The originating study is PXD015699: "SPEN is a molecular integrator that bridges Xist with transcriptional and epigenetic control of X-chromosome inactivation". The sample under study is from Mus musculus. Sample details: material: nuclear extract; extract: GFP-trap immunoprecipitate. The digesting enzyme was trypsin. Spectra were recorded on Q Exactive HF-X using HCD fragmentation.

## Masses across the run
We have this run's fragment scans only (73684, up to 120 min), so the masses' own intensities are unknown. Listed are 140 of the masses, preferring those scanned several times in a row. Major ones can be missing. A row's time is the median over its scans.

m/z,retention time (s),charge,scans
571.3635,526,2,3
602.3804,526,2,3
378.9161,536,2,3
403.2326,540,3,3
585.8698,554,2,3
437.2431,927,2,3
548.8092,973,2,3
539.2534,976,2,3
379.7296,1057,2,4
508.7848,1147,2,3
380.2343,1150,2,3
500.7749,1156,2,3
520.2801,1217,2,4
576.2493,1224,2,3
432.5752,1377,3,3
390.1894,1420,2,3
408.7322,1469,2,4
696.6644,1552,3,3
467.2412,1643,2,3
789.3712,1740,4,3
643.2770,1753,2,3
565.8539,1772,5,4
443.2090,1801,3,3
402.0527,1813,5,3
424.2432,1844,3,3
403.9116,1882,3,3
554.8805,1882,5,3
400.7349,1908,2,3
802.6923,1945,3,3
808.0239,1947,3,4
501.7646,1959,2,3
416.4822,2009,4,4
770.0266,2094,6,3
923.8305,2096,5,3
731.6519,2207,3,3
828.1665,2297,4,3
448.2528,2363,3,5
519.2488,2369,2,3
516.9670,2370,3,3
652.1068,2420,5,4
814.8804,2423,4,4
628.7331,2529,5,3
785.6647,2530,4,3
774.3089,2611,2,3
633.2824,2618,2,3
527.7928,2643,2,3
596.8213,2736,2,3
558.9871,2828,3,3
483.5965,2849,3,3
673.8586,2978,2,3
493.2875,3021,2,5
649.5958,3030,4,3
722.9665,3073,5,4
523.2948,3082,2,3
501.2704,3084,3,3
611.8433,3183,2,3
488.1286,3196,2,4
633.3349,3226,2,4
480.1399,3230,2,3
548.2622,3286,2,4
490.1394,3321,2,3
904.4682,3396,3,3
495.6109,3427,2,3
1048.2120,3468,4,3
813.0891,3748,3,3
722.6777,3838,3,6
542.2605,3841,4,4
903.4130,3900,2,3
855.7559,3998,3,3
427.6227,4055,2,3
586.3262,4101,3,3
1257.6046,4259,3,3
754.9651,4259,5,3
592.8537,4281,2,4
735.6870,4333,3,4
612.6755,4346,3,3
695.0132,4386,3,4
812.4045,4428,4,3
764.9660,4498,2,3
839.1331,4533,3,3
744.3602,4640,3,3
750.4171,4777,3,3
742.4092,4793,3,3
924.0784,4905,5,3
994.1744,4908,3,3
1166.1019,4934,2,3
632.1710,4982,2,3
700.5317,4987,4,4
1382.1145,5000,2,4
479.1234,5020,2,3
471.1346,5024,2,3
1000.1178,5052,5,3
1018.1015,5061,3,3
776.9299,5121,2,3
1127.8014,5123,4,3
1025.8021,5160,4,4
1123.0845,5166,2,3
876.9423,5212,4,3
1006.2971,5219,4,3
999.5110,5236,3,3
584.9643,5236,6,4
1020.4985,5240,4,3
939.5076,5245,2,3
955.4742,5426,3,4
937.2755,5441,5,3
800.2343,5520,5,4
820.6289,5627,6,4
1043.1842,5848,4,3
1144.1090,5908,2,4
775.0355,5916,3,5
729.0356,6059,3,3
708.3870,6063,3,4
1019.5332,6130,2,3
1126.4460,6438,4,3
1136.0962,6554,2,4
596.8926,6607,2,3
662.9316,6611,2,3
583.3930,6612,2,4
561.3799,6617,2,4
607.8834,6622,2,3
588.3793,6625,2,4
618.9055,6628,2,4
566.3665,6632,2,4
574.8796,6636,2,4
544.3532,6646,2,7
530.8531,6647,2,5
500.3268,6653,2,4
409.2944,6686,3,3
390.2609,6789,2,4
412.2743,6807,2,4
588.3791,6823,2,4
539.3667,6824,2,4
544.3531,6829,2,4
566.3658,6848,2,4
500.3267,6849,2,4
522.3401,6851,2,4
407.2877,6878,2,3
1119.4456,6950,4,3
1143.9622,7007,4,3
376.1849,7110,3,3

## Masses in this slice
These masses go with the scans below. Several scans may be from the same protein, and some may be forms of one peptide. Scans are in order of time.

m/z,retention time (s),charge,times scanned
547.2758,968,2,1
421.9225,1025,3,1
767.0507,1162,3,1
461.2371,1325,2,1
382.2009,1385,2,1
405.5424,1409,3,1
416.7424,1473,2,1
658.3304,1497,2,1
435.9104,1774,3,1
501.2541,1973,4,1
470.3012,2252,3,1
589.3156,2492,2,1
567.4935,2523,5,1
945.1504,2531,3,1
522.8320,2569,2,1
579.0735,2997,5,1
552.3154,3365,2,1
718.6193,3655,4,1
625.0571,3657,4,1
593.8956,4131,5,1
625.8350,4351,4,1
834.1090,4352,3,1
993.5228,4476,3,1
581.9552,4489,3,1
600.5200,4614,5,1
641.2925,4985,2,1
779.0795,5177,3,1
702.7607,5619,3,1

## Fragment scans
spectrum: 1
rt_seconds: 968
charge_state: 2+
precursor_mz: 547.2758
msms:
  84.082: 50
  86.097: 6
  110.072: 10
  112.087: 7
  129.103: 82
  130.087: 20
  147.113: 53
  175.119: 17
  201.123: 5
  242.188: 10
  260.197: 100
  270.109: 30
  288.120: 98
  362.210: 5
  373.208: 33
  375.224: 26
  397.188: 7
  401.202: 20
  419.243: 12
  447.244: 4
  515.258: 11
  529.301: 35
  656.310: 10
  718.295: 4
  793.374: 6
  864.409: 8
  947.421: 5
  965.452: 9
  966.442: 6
Assigned peaks:
129.103	y1-H2O
147.113	y1
84.082	imm K-NH3
130.087	y1-NH3
110.072	imm H
656.310	y6
965.452	y9
864.409	y8
397.188	y7²⁺
793.374	y7
201.123	y2-NH3
362.210	y4
Sequence: KTAHMYSGAK - secure

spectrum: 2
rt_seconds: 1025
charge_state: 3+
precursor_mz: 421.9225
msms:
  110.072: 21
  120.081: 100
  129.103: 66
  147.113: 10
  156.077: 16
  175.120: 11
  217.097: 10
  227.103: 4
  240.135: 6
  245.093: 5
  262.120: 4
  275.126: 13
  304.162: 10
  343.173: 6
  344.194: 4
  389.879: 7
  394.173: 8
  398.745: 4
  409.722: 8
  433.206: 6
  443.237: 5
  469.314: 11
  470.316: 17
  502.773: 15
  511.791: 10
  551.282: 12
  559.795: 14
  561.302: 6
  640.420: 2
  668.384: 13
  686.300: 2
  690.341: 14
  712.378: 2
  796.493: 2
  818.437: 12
Assigned peaks:
668.384	y6
175.120	y1
511.791	y9²⁺
443.237	y4
398.745	y7²⁺
Sequence: KLPEKPKPNGR - probable
Likely interfering peptide: FNSVKEKEER (3+, m/z 422.55): b2 262.120, y2 304.162, y3 433.206, y4 561.302, y5 690.341, y6 818.437

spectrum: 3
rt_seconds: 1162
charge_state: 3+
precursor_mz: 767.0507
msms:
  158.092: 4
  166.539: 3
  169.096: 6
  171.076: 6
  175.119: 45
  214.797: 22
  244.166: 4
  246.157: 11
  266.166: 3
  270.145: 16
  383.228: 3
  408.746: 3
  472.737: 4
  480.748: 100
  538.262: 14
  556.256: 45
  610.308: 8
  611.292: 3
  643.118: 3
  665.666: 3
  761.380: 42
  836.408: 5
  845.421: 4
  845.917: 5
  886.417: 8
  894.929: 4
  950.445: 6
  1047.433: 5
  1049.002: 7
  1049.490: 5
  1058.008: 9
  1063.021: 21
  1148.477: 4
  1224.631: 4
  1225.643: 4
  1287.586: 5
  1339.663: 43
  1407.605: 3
Assigned peaks:
480.748	y8²⁺
175.119	y1
1339.663	b12
761.380	p-NH3³⁺
1063.021	b19²⁺
270.145	b3
538.262	y9²⁺
610.308	y5
886.417	y15-NH3²⁺
950.445	y16-NH3²⁺
169.096	b2
845.917	b15²⁺ M+1
836.408	b15-H2O²⁺
1225.643	b11 M+1
845.421	b15²⁺
894.929	y15²⁺
158.092	y1-NH3
1224.631	b11
383.228	b4
Sequence: APTIQTQAQREDGHRPNSHR - probable

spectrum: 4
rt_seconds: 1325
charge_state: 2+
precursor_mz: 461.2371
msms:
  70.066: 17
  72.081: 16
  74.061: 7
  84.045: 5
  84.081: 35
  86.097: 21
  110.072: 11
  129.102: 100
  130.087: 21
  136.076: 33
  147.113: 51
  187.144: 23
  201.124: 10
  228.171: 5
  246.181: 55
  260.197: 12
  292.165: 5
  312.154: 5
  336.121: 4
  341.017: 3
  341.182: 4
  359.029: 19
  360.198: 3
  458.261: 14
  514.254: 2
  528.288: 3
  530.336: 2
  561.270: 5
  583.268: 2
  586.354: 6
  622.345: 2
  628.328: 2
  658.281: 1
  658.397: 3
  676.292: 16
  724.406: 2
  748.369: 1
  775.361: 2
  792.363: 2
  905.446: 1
Assigned peaks:
129.102	y1-H2O
246.181	y2
147.113	y1
84.081	imm K-NH3
136.076	imm Y
130.087	y1-NH3
70.066	imm P
676.292	b6
72.081	imm V
458.261	y4
586.354	y5
228.171	y2-H2O
561.270	b5
312.154	internal PDV
292.165	internal YK
341.182	internal KPD
336.121	b3
775.361	b7
658.281	b6-H2O
Sequence: DGYKPDVK - secure

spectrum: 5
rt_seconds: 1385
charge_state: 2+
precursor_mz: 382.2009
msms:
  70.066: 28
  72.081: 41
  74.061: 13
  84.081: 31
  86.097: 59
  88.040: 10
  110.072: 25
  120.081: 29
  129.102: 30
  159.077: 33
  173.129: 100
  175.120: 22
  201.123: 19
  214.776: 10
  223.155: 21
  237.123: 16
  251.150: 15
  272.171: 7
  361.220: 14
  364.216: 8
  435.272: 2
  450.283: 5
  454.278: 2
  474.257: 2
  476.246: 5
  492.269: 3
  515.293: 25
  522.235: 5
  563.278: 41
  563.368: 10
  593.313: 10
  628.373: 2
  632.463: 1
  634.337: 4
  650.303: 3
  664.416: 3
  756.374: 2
Assigned peaks:
173.129	a2
86.097	imm L/I
72.081	imm V
563.278	y5
175.120	y1
201.123	b2
361.220	y3
88.040	imm D
476.246	y4
Sequence: SLSDVSR - uncertain

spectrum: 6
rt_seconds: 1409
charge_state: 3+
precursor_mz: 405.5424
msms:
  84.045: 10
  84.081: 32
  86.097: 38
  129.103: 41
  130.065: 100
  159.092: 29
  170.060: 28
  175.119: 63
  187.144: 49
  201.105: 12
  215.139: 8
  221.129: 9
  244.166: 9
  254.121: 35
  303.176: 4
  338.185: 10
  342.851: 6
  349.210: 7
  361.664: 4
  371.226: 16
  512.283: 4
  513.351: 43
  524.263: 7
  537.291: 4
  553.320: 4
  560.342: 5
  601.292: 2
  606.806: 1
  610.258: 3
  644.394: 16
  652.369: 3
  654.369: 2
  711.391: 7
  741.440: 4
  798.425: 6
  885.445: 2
Assigned peaks:
175.119	y1
187.144	a2
86.097	imm L/I
84.045	imm Q-NH3
215.139	b2
711.391	y6
798.425	y7
553.320	y4
654.369	y5
Sequence: TLDSSGTQHLR - secure

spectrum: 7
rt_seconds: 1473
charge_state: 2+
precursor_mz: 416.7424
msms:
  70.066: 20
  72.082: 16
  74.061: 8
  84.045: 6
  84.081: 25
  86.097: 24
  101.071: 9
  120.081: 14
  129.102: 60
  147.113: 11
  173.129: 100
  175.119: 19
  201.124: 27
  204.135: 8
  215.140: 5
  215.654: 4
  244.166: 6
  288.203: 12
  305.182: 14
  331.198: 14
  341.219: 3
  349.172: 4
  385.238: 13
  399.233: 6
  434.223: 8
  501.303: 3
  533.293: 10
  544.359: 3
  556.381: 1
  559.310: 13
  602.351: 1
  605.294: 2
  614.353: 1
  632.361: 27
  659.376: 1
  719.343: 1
Assigned peaks:
173.129	a2
129.102	y1-H2O
632.361	y6
201.124	b2
84.081	imm K-NH3
72.082	imm V
305.182	y3
147.113	y1
533.293	y5
434.223	y4
204.135	y2
74.061	a1
84.045	imm E-H2O
614.353	y6-H2O
Sequence: TVVVETGK - secure

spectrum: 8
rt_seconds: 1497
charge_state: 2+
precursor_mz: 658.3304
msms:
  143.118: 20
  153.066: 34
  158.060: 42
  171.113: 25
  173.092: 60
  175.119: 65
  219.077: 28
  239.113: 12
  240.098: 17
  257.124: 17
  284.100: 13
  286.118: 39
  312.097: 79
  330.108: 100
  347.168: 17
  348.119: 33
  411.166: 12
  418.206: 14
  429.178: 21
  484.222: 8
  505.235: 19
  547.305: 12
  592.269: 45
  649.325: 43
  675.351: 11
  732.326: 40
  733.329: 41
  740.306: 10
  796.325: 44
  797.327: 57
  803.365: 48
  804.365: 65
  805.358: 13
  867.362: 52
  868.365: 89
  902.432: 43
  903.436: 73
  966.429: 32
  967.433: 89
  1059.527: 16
Assigned peaks:
175.119	y1
649.325	p-H2O²⁺
257.124	b2
240.098	b2-NH3
1059.527	y8
547.305	y4
239.113	b2-H2O
675.351	y5
Sequence: QQQQQQQMLR - favoured

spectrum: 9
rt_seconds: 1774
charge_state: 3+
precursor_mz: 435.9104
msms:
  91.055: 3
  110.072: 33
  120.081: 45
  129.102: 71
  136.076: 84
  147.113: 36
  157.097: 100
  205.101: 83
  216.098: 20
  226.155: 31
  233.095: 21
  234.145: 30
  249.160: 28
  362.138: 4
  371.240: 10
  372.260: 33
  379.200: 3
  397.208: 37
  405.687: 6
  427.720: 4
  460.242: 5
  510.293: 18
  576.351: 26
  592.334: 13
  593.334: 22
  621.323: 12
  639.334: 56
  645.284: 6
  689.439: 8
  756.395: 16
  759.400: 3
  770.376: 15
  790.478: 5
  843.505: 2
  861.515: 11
Assigned peaks:
129.102	y1-H2O
120.081	imm F
147.113	y1
372.260	y3
576.351	y5
216.098	b2
770.376	b8-NH3
861.515	y8
689.439	y6
790.478	y7
843.505	y8-H2O
Sequence: SQTQATIGFPKK - secure
Likely interfering peptide: TMEIYSK (2+, m/z 436.22): b2 233.095, y2 234.145, b3 362.138, y3 397.208, y4 510.293, y5 639.334

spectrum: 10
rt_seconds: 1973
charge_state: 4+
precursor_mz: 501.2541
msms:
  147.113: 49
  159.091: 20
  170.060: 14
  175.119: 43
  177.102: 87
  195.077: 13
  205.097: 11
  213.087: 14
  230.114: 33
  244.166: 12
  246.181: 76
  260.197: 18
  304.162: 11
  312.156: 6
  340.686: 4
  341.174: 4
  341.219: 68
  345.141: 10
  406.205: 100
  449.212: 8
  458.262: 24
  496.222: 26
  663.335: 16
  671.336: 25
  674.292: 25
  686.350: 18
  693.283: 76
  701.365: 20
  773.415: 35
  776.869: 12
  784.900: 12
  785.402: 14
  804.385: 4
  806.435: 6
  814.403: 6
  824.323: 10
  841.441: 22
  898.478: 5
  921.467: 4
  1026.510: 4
Relative to scan 4, the neutral mass is about 1080.53 Da heavier. Recurring here: scan 4's y1, y2 and y4.
Assigned peaks:
177.102	a2
246.181	y2
147.113	y1
458.262	y4
785.402	y13²⁺ M+1
784.900	y13²⁺
205.097	b2
345.141	internal TQD
806.435	y7
312.156	internal PDV
921.467	y8
Sequence: GFTQDFKEKDGYKPDVK - probable

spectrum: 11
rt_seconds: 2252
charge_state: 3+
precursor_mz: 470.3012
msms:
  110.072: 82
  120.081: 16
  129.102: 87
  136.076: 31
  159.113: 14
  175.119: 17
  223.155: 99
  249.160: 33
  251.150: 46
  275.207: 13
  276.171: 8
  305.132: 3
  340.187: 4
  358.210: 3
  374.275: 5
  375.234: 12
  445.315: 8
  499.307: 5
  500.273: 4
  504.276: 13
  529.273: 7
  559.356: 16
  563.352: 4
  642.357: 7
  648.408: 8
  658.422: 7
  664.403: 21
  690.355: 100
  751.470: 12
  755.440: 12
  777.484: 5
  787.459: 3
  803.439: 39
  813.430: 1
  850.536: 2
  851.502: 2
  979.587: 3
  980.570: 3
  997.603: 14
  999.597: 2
Assigned peaks:
129.102	y1-H2O
559.356	y5
997.603	y9
275.207	y2
751.470	b7
648.408	y12²⁺
445.315	y4
658.422	y6
374.275	y3
499.307	y9²⁺
563.352	y10²⁺
980.570	y9-NH3
979.587	y9-H2O
787.459	y7
850.536	b8
Sequence: LGLKPLEVNAVKK - probable

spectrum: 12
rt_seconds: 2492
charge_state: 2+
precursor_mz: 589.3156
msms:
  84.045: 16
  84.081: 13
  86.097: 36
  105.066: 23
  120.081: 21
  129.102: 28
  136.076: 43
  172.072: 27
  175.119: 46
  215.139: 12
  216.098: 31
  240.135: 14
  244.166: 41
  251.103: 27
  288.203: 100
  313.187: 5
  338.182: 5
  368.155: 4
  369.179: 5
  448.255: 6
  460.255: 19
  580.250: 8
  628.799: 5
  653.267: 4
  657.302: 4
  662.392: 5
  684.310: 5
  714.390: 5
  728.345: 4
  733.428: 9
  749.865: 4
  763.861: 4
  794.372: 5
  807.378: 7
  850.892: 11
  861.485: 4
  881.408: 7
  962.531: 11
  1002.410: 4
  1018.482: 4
Relative to scan 9, this peptide measures about 128.09 Da lighter. Recurring here: scan 9's b2. Moved by the same mass: scan 9's y3 to 244.166 (y2 here), y5 to 448.255 (y4 here), y7 to 662.392 (y6 here), y8 to 733.428 (y7 here).
Assigned peaks:
244.166	y2
86.097	imm L/I
216.098	b2
129.102	y1-H2O
120.081	imm F
84.045	imm Q-NH3
84.081	imm K-NH3
962.531	y9
733.428	y7
448.255	y4
662.392	y6
861.485	y8
Sequence: SQTQATIGFPK - secure

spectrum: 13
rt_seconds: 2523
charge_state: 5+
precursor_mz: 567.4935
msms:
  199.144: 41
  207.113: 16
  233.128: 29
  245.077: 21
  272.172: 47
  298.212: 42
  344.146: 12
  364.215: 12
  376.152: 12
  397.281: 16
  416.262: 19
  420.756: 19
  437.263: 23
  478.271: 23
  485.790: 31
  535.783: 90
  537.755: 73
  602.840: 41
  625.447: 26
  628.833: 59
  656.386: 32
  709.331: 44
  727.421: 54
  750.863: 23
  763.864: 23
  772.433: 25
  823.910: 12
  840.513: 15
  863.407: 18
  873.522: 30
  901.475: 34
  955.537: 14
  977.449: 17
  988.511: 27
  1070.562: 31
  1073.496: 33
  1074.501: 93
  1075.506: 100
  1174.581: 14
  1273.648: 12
Assigned peaks:
535.783	y9²⁺
628.833	y11²⁺
727.421	y6
272.172	y2
602.840	b10²⁺
656.386	y5
485.790	b8²⁺
1070.562	y9
873.522	b7
437.263	b7²⁺
478.271	y8²⁺
750.863	y13²⁺
245.077	internal ED
420.756	y7²⁺
840.513	y7
955.537	y8
364.215	y6²⁺
344.146	internal DDL
376.152	internal PDY
823.910	b14-H2O²⁺
Sequence: KKKPDYLPYAEDESVDDLAQQKPR - probable

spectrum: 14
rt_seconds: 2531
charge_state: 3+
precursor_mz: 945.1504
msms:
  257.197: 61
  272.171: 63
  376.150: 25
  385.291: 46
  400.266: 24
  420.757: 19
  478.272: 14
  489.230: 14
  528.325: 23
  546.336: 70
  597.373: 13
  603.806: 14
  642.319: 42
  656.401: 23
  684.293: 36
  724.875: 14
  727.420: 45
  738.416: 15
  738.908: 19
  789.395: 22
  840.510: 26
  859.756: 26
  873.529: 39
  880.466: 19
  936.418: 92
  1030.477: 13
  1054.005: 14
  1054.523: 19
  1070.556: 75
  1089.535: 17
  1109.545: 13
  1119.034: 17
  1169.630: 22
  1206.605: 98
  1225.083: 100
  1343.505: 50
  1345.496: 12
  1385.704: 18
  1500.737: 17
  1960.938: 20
The same neutral mass as scan 13, at another charge and at about the same time. Recurring here: scan 13's b7, y2, y6, y7, y7²⁺, y8²⁺ and y9.
Assigned peaks:
1225.083	y21²⁺
1070.556	y9
272.171	y2
257.197	b2
385.291	b3
727.420	y6
873.529	b7
840.510	y7
859.756	y22³⁺
376.150	internal PDY
400.266	y3
528.325	y4
789.395	b13²⁺
1169.630	y10
1960.938	y17
420.757	y7²⁺
1385.704	y12
1089.535	b19²⁺
1119.034	y19²⁺
1500.737	y13
478.272	y8²⁺
724.875	b12²⁺
1054.005	b18²⁺
597.373	b5
Sequence: KKKPDYLPYAEDESVDDLAQQKPR - secure

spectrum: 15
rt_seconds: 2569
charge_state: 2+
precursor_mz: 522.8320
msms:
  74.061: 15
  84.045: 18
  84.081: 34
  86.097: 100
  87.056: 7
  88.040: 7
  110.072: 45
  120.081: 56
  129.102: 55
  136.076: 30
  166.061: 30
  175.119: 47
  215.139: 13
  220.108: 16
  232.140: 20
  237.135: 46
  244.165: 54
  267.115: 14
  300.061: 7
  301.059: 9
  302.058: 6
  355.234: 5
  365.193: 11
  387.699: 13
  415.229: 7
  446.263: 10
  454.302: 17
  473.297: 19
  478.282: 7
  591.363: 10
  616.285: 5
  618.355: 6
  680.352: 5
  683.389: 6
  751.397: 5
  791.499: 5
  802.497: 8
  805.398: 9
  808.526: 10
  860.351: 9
Assigned peaks:
86.097	imm L/I
129.102	y1-H2O
244.165	y2
237.135	b2
110.072	imm H
84.081	imm K-NH3
473.297	y8²⁺
84.045	imm Q-NH3
454.302	y4
365.193	b3
808.526	y7
591.363	b5
478.282	b4
355.234	internal QLL
791.499	y7-NH3
Sequence: VHQLLPLPK - secure

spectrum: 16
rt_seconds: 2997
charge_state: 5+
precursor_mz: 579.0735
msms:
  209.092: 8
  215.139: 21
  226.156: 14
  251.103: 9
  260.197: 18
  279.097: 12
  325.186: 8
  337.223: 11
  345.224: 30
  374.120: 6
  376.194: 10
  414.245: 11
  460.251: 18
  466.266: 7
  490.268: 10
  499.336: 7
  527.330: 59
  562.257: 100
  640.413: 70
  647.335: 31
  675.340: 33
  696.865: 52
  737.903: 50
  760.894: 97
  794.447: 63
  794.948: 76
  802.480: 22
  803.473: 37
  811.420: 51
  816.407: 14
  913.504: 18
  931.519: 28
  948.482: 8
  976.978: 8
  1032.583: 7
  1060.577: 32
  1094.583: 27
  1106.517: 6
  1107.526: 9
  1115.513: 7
Assigned peaks:
345.224	y3
460.251	y4
279.097	b2
251.103	a2
1115.513	b19²⁺
1106.517	b19-H2O²⁺
Sequence: YDEELEGERPHSFRLEQGGMADGLR - uncertain
Likely interfering peptide: RISGLIYEETRGVLK (3+, m/z 578.67): y2 260.197, b4 414.245, b5 527.330, b6 640.413, y7 802.480, b7 803.473, y8 931.519, y9 1094.583

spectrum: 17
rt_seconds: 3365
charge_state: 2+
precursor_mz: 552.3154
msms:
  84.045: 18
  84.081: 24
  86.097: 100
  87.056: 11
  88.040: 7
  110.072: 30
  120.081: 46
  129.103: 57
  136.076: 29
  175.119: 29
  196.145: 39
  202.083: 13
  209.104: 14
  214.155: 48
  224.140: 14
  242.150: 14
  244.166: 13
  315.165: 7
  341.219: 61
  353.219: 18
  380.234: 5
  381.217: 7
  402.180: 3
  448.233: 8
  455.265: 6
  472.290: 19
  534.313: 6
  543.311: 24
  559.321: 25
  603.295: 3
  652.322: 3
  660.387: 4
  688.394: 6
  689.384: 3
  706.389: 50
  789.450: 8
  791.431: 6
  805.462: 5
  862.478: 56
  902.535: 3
Assigned peaks:
86.097	imm L/I
862.478	y8
706.389	y6
214.155	a2
120.081	imm F
175.119	y1
559.321	y5
543.311	p-H2O²⁺
472.290	y4
84.045	imm Q-NH3
242.150	b2
224.140	b2-H2O
381.217	b4-NH3
455.265	y4-NH3
380.234	b4-H2O
805.462	y7
Sequence: QIGVFSPSLR - secure

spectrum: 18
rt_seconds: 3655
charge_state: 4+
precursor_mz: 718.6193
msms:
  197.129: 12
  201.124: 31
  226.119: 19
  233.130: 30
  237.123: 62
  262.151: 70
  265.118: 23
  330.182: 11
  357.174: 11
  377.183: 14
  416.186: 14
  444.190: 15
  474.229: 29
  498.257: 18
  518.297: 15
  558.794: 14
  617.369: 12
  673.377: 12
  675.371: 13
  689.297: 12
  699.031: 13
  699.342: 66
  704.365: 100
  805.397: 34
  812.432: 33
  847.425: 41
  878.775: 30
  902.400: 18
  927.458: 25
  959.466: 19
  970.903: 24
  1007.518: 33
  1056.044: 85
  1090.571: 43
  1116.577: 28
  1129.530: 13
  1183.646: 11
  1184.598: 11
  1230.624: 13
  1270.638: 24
Assigned peaks:
704.365	y19³⁺
1056.044	y19²⁺
1007.518	y18²⁺
1116.577	y10
444.190	b5-H2O
558.794	y10²⁺
1230.624	y11
Sequence: SGPYGVTVPPDLLHHANPGSISHLSYR - uncertain

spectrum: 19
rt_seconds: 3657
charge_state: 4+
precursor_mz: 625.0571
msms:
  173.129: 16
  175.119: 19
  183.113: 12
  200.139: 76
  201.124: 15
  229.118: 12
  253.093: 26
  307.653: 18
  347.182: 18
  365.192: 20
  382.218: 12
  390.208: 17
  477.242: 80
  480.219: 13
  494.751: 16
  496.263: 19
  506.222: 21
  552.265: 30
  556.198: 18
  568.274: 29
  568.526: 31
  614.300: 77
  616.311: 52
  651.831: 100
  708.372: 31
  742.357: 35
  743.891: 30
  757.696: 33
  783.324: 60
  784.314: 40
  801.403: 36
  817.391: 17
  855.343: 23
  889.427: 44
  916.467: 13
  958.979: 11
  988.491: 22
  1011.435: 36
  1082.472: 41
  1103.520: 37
Assigned peaks:
651.831	y11²⁺
477.242	y4
614.300	y5
200.139	a2
783.324	b7
616.311	y10²⁺
889.427	y7
1082.472	b10
1103.520	y9
801.403	y14²⁺
1011.435	b9
742.357	y6
708.372	y12²⁺
568.526	y20⁴⁺ M+1
743.891	y13²⁺
552.265	y9²⁺
568.274	y20⁴⁺
253.093	internal HD
988.491	y8
506.222	b9²⁺
365.192	b3
175.119	y1
496.263	y13³⁺
347.182	b3-H2O
307.653	y5²⁺
390.208	y3
494.751	y8²⁺
201.124	internal DL-CO
480.219	b4
229.118	internal DL
958.979	y17²⁺
Sequence: NIHDTSDLDAIAKDVFQHSQSR - secure

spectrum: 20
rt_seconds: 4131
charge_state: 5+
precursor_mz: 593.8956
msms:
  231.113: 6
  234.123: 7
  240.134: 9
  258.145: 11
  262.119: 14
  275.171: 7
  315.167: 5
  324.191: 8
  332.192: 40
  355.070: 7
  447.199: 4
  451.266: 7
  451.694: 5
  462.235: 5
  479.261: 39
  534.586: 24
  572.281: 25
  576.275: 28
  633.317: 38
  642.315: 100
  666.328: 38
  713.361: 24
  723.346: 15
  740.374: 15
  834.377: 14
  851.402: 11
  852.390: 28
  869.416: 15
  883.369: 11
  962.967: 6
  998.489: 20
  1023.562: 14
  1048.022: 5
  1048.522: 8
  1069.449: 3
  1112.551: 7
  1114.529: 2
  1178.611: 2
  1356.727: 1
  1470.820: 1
Assigned peaks: no ion series assigned
Sequence: unidentified

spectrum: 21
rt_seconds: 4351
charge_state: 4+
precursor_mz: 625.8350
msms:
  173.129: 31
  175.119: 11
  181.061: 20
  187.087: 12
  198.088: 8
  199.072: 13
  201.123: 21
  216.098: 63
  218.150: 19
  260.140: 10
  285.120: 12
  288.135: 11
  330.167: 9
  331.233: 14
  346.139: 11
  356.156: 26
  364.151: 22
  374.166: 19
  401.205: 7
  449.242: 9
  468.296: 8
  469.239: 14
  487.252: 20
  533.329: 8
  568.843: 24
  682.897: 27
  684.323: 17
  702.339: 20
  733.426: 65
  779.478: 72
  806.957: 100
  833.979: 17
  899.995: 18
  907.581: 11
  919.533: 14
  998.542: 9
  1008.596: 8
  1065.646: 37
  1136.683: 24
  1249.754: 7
Assigned peaks:
806.957	y15²⁺
779.478	y7
733.426	y14²⁺
216.098	b2
1065.646	y10
682.897	y13²⁺
356.156	b4-H2O
1136.683	y11
568.843	y11²⁺
364.151	internal FTD
201.123	y2-NH3
487.252	b5
702.339	b7
374.166	b4
218.150	y2
899.995	y16²⁺
684.323	b7-H2O
331.233	y3
469.239	b5-H2O
199.072	b2-NH3
285.120	b3-H2O
907.581	y8
288.135	internal TW
346.139	internal FTD-H2O
260.140	internal TW-CO
330.167	internal TDL
998.542	y18-H2O²⁺
533.329	y10²⁺
198.088	b2-H2O
468.296	y4
1249.754	y12
401.205	internal TDLA
Sequence: SQSAINTWFTDLAGTKPLTHLAK - secure

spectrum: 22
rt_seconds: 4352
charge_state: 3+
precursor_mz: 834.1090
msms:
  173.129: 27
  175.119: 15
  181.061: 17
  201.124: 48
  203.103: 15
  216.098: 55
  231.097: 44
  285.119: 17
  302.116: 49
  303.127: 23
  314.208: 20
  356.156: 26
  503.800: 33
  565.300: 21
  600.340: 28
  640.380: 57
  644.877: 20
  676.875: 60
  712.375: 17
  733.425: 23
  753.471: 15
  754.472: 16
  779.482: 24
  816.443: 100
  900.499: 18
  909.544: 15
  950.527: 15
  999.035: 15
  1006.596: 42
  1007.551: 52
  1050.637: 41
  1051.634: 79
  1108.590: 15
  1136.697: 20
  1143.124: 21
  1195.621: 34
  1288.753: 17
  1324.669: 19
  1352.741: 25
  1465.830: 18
The same neutral mass as scan 21, at another charge and at about the same time. The peaks in common include that scan's b2, y7, y11 and y14²⁺.
Assigned peaks:
216.098	b2
1007.551	y18²⁺
201.124	y2-NH3
356.156	b4-H2O
779.482	y7
733.425	y14²⁺
303.127	b3
1143.124	y21²⁺
1136.697	y11
314.208	y3-NH3
1465.830	y14
285.119	b3-H2O
950.527	y17²⁺
999.035	y18-NH3²⁺
Sequence: SQSAINTWFTDLAGTKPLTHLAK - probable

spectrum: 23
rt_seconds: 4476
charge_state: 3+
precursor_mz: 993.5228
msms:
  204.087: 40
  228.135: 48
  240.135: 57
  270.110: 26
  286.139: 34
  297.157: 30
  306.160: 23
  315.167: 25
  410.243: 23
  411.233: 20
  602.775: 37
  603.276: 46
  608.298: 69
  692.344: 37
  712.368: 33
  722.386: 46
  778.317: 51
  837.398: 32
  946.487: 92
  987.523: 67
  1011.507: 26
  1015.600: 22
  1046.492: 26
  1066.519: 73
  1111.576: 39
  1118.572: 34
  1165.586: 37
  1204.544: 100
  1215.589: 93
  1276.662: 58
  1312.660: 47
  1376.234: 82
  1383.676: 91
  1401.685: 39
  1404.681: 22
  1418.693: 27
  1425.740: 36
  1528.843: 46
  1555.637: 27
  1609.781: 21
Assigned peaks:
1066.519	y10
987.523	p-H2O³⁺
228.135	b2
1312.660	y12
722.386	y7
1165.586	y11
1425.740	y13
712.368	b13-NH3²⁺
297.157	b3-H2O
315.167	b3
410.243	b4-H2O
Sequence: QVSISDIALNRNEILFVTQDGEGFKGK - probable

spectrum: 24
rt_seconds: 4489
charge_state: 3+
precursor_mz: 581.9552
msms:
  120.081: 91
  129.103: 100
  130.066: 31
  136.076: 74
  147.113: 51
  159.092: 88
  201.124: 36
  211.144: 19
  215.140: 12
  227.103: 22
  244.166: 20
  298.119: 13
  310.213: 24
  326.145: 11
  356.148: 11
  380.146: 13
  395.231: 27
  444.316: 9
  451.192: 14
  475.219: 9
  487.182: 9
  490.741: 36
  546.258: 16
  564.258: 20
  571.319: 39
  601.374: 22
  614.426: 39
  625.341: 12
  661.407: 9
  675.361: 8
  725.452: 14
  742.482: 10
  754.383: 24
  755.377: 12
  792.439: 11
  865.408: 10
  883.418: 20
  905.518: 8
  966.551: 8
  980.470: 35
Assigned peaks:
129.103	y1-H2O
120.081	imm F
136.076	imm Y
147.113	y1
490.741	y8²⁺
201.124	internal LS
980.470	y8
395.231	y3
754.383	y6
227.103	internal PE
244.166	a3
564.258	b5
883.418	y7
546.258	b5-H2O
380.146	internal SEY
625.341	y5
356.148	internal PEE
865.408	y7-H2O
487.182	internal PEEM
Sequence: LASEYLSPEEMVTFK - secure

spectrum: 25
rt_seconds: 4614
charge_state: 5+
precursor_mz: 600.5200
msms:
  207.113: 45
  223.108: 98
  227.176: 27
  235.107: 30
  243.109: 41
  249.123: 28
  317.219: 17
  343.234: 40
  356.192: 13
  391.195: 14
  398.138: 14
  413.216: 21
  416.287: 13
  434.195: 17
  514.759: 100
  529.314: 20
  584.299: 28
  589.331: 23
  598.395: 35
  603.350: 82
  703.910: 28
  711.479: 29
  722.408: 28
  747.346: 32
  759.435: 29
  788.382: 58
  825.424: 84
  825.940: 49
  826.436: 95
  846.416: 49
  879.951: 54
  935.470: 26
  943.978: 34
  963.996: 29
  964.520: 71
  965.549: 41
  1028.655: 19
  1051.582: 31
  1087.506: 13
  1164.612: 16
Assigned peaks:
826.436	y14²⁺ M+1
788.382	b14-NH3²⁺
825.940	y14²⁺
963.996	y16²⁺
703.910	y12²⁺
227.176	b2
317.219	y3
416.287	y4
Sequence: LIDAMKPFGVFEDEEELNHRLVVLGK - uncertain
Likely interfering peptide: TAAFVLPILQK (2+, m/z 600.87): b4 391.195, y5 598.395, b6 603.350, y6 711.479, y9 1028.655

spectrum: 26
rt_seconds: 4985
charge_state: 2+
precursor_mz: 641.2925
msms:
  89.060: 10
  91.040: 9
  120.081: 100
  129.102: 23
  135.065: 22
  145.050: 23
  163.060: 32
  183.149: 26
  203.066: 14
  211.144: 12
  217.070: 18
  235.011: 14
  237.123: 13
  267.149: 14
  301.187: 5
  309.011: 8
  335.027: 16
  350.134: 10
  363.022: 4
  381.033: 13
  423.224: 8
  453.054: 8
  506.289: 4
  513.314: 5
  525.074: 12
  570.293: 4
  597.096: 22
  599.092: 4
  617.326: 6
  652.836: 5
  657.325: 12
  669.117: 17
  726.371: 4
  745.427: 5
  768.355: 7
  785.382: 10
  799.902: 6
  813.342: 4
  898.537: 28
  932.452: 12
Assigned peaks:
120.081	imm F
129.102	y1-H2O
203.066	b2
657.325	y5
932.452	y7
785.382	y6
350.134	b3
423.224	y3
768.355	y6-NH3
570.293	y4
Sequence: SDFFQSFFEK - secure

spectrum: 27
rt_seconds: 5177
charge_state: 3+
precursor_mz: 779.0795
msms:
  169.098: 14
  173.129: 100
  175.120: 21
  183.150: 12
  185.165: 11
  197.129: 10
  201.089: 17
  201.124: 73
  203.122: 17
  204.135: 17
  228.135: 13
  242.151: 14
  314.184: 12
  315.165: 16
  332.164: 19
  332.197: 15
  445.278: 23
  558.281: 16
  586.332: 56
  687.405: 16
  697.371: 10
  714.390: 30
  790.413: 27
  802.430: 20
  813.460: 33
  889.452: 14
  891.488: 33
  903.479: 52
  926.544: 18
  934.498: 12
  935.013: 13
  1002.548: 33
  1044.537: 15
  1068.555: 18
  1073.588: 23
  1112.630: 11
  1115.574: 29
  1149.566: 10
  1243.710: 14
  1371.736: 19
Assigned peaks:
173.129	a2
201.124	b2
903.479	y8
1002.548	y9
445.278	y4
1073.588	y10
802.430	y7
332.164	b3
1371.736	y13
204.135	y2
687.405	y6
315.165	y3-NH3
332.197	y3
889.452	b16²⁺
1243.710	y12
242.151	internal LQ
314.184	y3-H2O
1149.566	b10
Sequence: TVMVEEFKQGLAVTDEILQGK - secure

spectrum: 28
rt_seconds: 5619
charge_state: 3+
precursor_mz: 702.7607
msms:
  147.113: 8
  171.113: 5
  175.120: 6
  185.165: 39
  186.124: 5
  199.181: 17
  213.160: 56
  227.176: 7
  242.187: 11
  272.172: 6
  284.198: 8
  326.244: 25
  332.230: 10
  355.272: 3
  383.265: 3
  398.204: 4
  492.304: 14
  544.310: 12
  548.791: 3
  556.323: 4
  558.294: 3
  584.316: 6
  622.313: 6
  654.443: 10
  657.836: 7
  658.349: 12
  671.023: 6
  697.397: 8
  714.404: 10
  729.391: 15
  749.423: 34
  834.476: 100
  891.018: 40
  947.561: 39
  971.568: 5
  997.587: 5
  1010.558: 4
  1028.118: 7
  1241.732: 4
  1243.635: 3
Assigned peaks:
834.476	y15²⁺
213.160	b2
891.018	y16²⁺
185.165	a2
947.561	y17²⁺
749.423	y13²⁺
326.244	b3
199.181	internal LI-CO
492.304	y8²⁺
654.443	y5
284.198	internal LIG
227.176	internal LI
175.120	y1
272.172	y2
171.113	internal IG
383.265	internal VLIG
Sequence: LVLIGIANTLDLTDRILPR - probable

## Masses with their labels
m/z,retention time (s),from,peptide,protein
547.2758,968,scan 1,KTAHMYSGAK,Bud13
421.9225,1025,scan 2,KLPEKPKPNGR,Mtdh
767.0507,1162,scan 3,APTIQTQAQREDGHRPNSHR,Paf1
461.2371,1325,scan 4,DGYKPDVK,Sart1
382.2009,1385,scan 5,SLSDVSR (uncertain),"Papolg, if the peptide is right"
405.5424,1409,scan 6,TLDSSGTQHLR,Bud13
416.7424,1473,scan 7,TVVVETGK,Tox4
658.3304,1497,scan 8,QQQQQQQMLR (uncertain),"Med12, if the peptide is right"
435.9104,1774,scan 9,SQTQATIGFPKK,Cdc6
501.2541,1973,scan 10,GFTQDFKEKDGYKPDVK,Sart1
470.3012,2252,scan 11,LGLKPLEVNAVKK,Sart1
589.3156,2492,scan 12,SQTQATIGFPK,Cdc6
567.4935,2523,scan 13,KKKPDYLPYAEDESVDDLAQQKPR,Sart1
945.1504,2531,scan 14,KKKPDYLPYAEDESVDDLAQQKPR,Sart1
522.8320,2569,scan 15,VHQLLPLPK,Med12
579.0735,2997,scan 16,YDEELEGERPHSFRLEQGGMADGLR (uncertain),"Sart1, if the peptide is right"
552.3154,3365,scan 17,QIGVFSPSLR,Hrob
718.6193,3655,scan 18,SGPYGVTVPPDLLHHANPGSISHLSYR (uncertain),"Med12, if the peptide is right"
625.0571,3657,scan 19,NIHDTSDLDAIAKDVFQHSQSR,FAM120A
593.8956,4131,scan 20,unknown,-
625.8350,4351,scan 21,SQSAINTWFTDLAGTKPLTHLAK,Med12
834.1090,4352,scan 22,SQSAINTWFTDLAGTKPLTHLAK,Med12
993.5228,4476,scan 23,QVSISDIALNRNEILFVTQDGEGFKGK,Ibtk
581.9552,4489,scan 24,LASEYLSPEEMVTFK,Sart1
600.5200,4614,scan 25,LIDAMKPFGVFEDEEELNHRLVVLGK (uncertain),"Papolg, if the peptide is right"
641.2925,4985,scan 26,SDFFQSFFEK,Papolg
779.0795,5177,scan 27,TVMVEEFKQGLAVTDEILQGK,Papolg
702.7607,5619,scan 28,LVLIGIANTLDLTDRILPR,Cdc6

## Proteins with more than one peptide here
- Scans 1 and 6: 2 peptides of BUD13 homolog (Bud13, Q8R149). These scans cover residues 281-291 and 437-446 of its 637 residues.
- Scans 4, 10, 11, 13, 14 and 24: 5 peptides of U4/U6.U5 tri-snRNP-associated protein 1 (Sart1, Q9Z315). These scans cover residues 130-142, 308-331, 386-400 and 699-715 of its 806 residues. Scan 16 may belong here too.
- Scans 9, 12 and 28: 3 peptides of Cell division control protein 6 homolog (Cdc6, O89033). These scans cover residues 6-17 and 313-331 of its 562 residues.
- Scans 15, 21 and 22: 2 peptides of Mediator of RNA polymerase II transcription subunit 12 (Med12, A2AGH6). These scans cover residues 109-131 and 1636-1644 of its 2190 residues. Scans 8 and 18 may belong here too.
- Scans 26 and 27: 2 peptides of Poly(A) polymerase gamma (Papolg, Q6PCL9). These scans cover residues 126-135 and 334-354 of its 739 residues. Scans 5 and 25 may belong here too.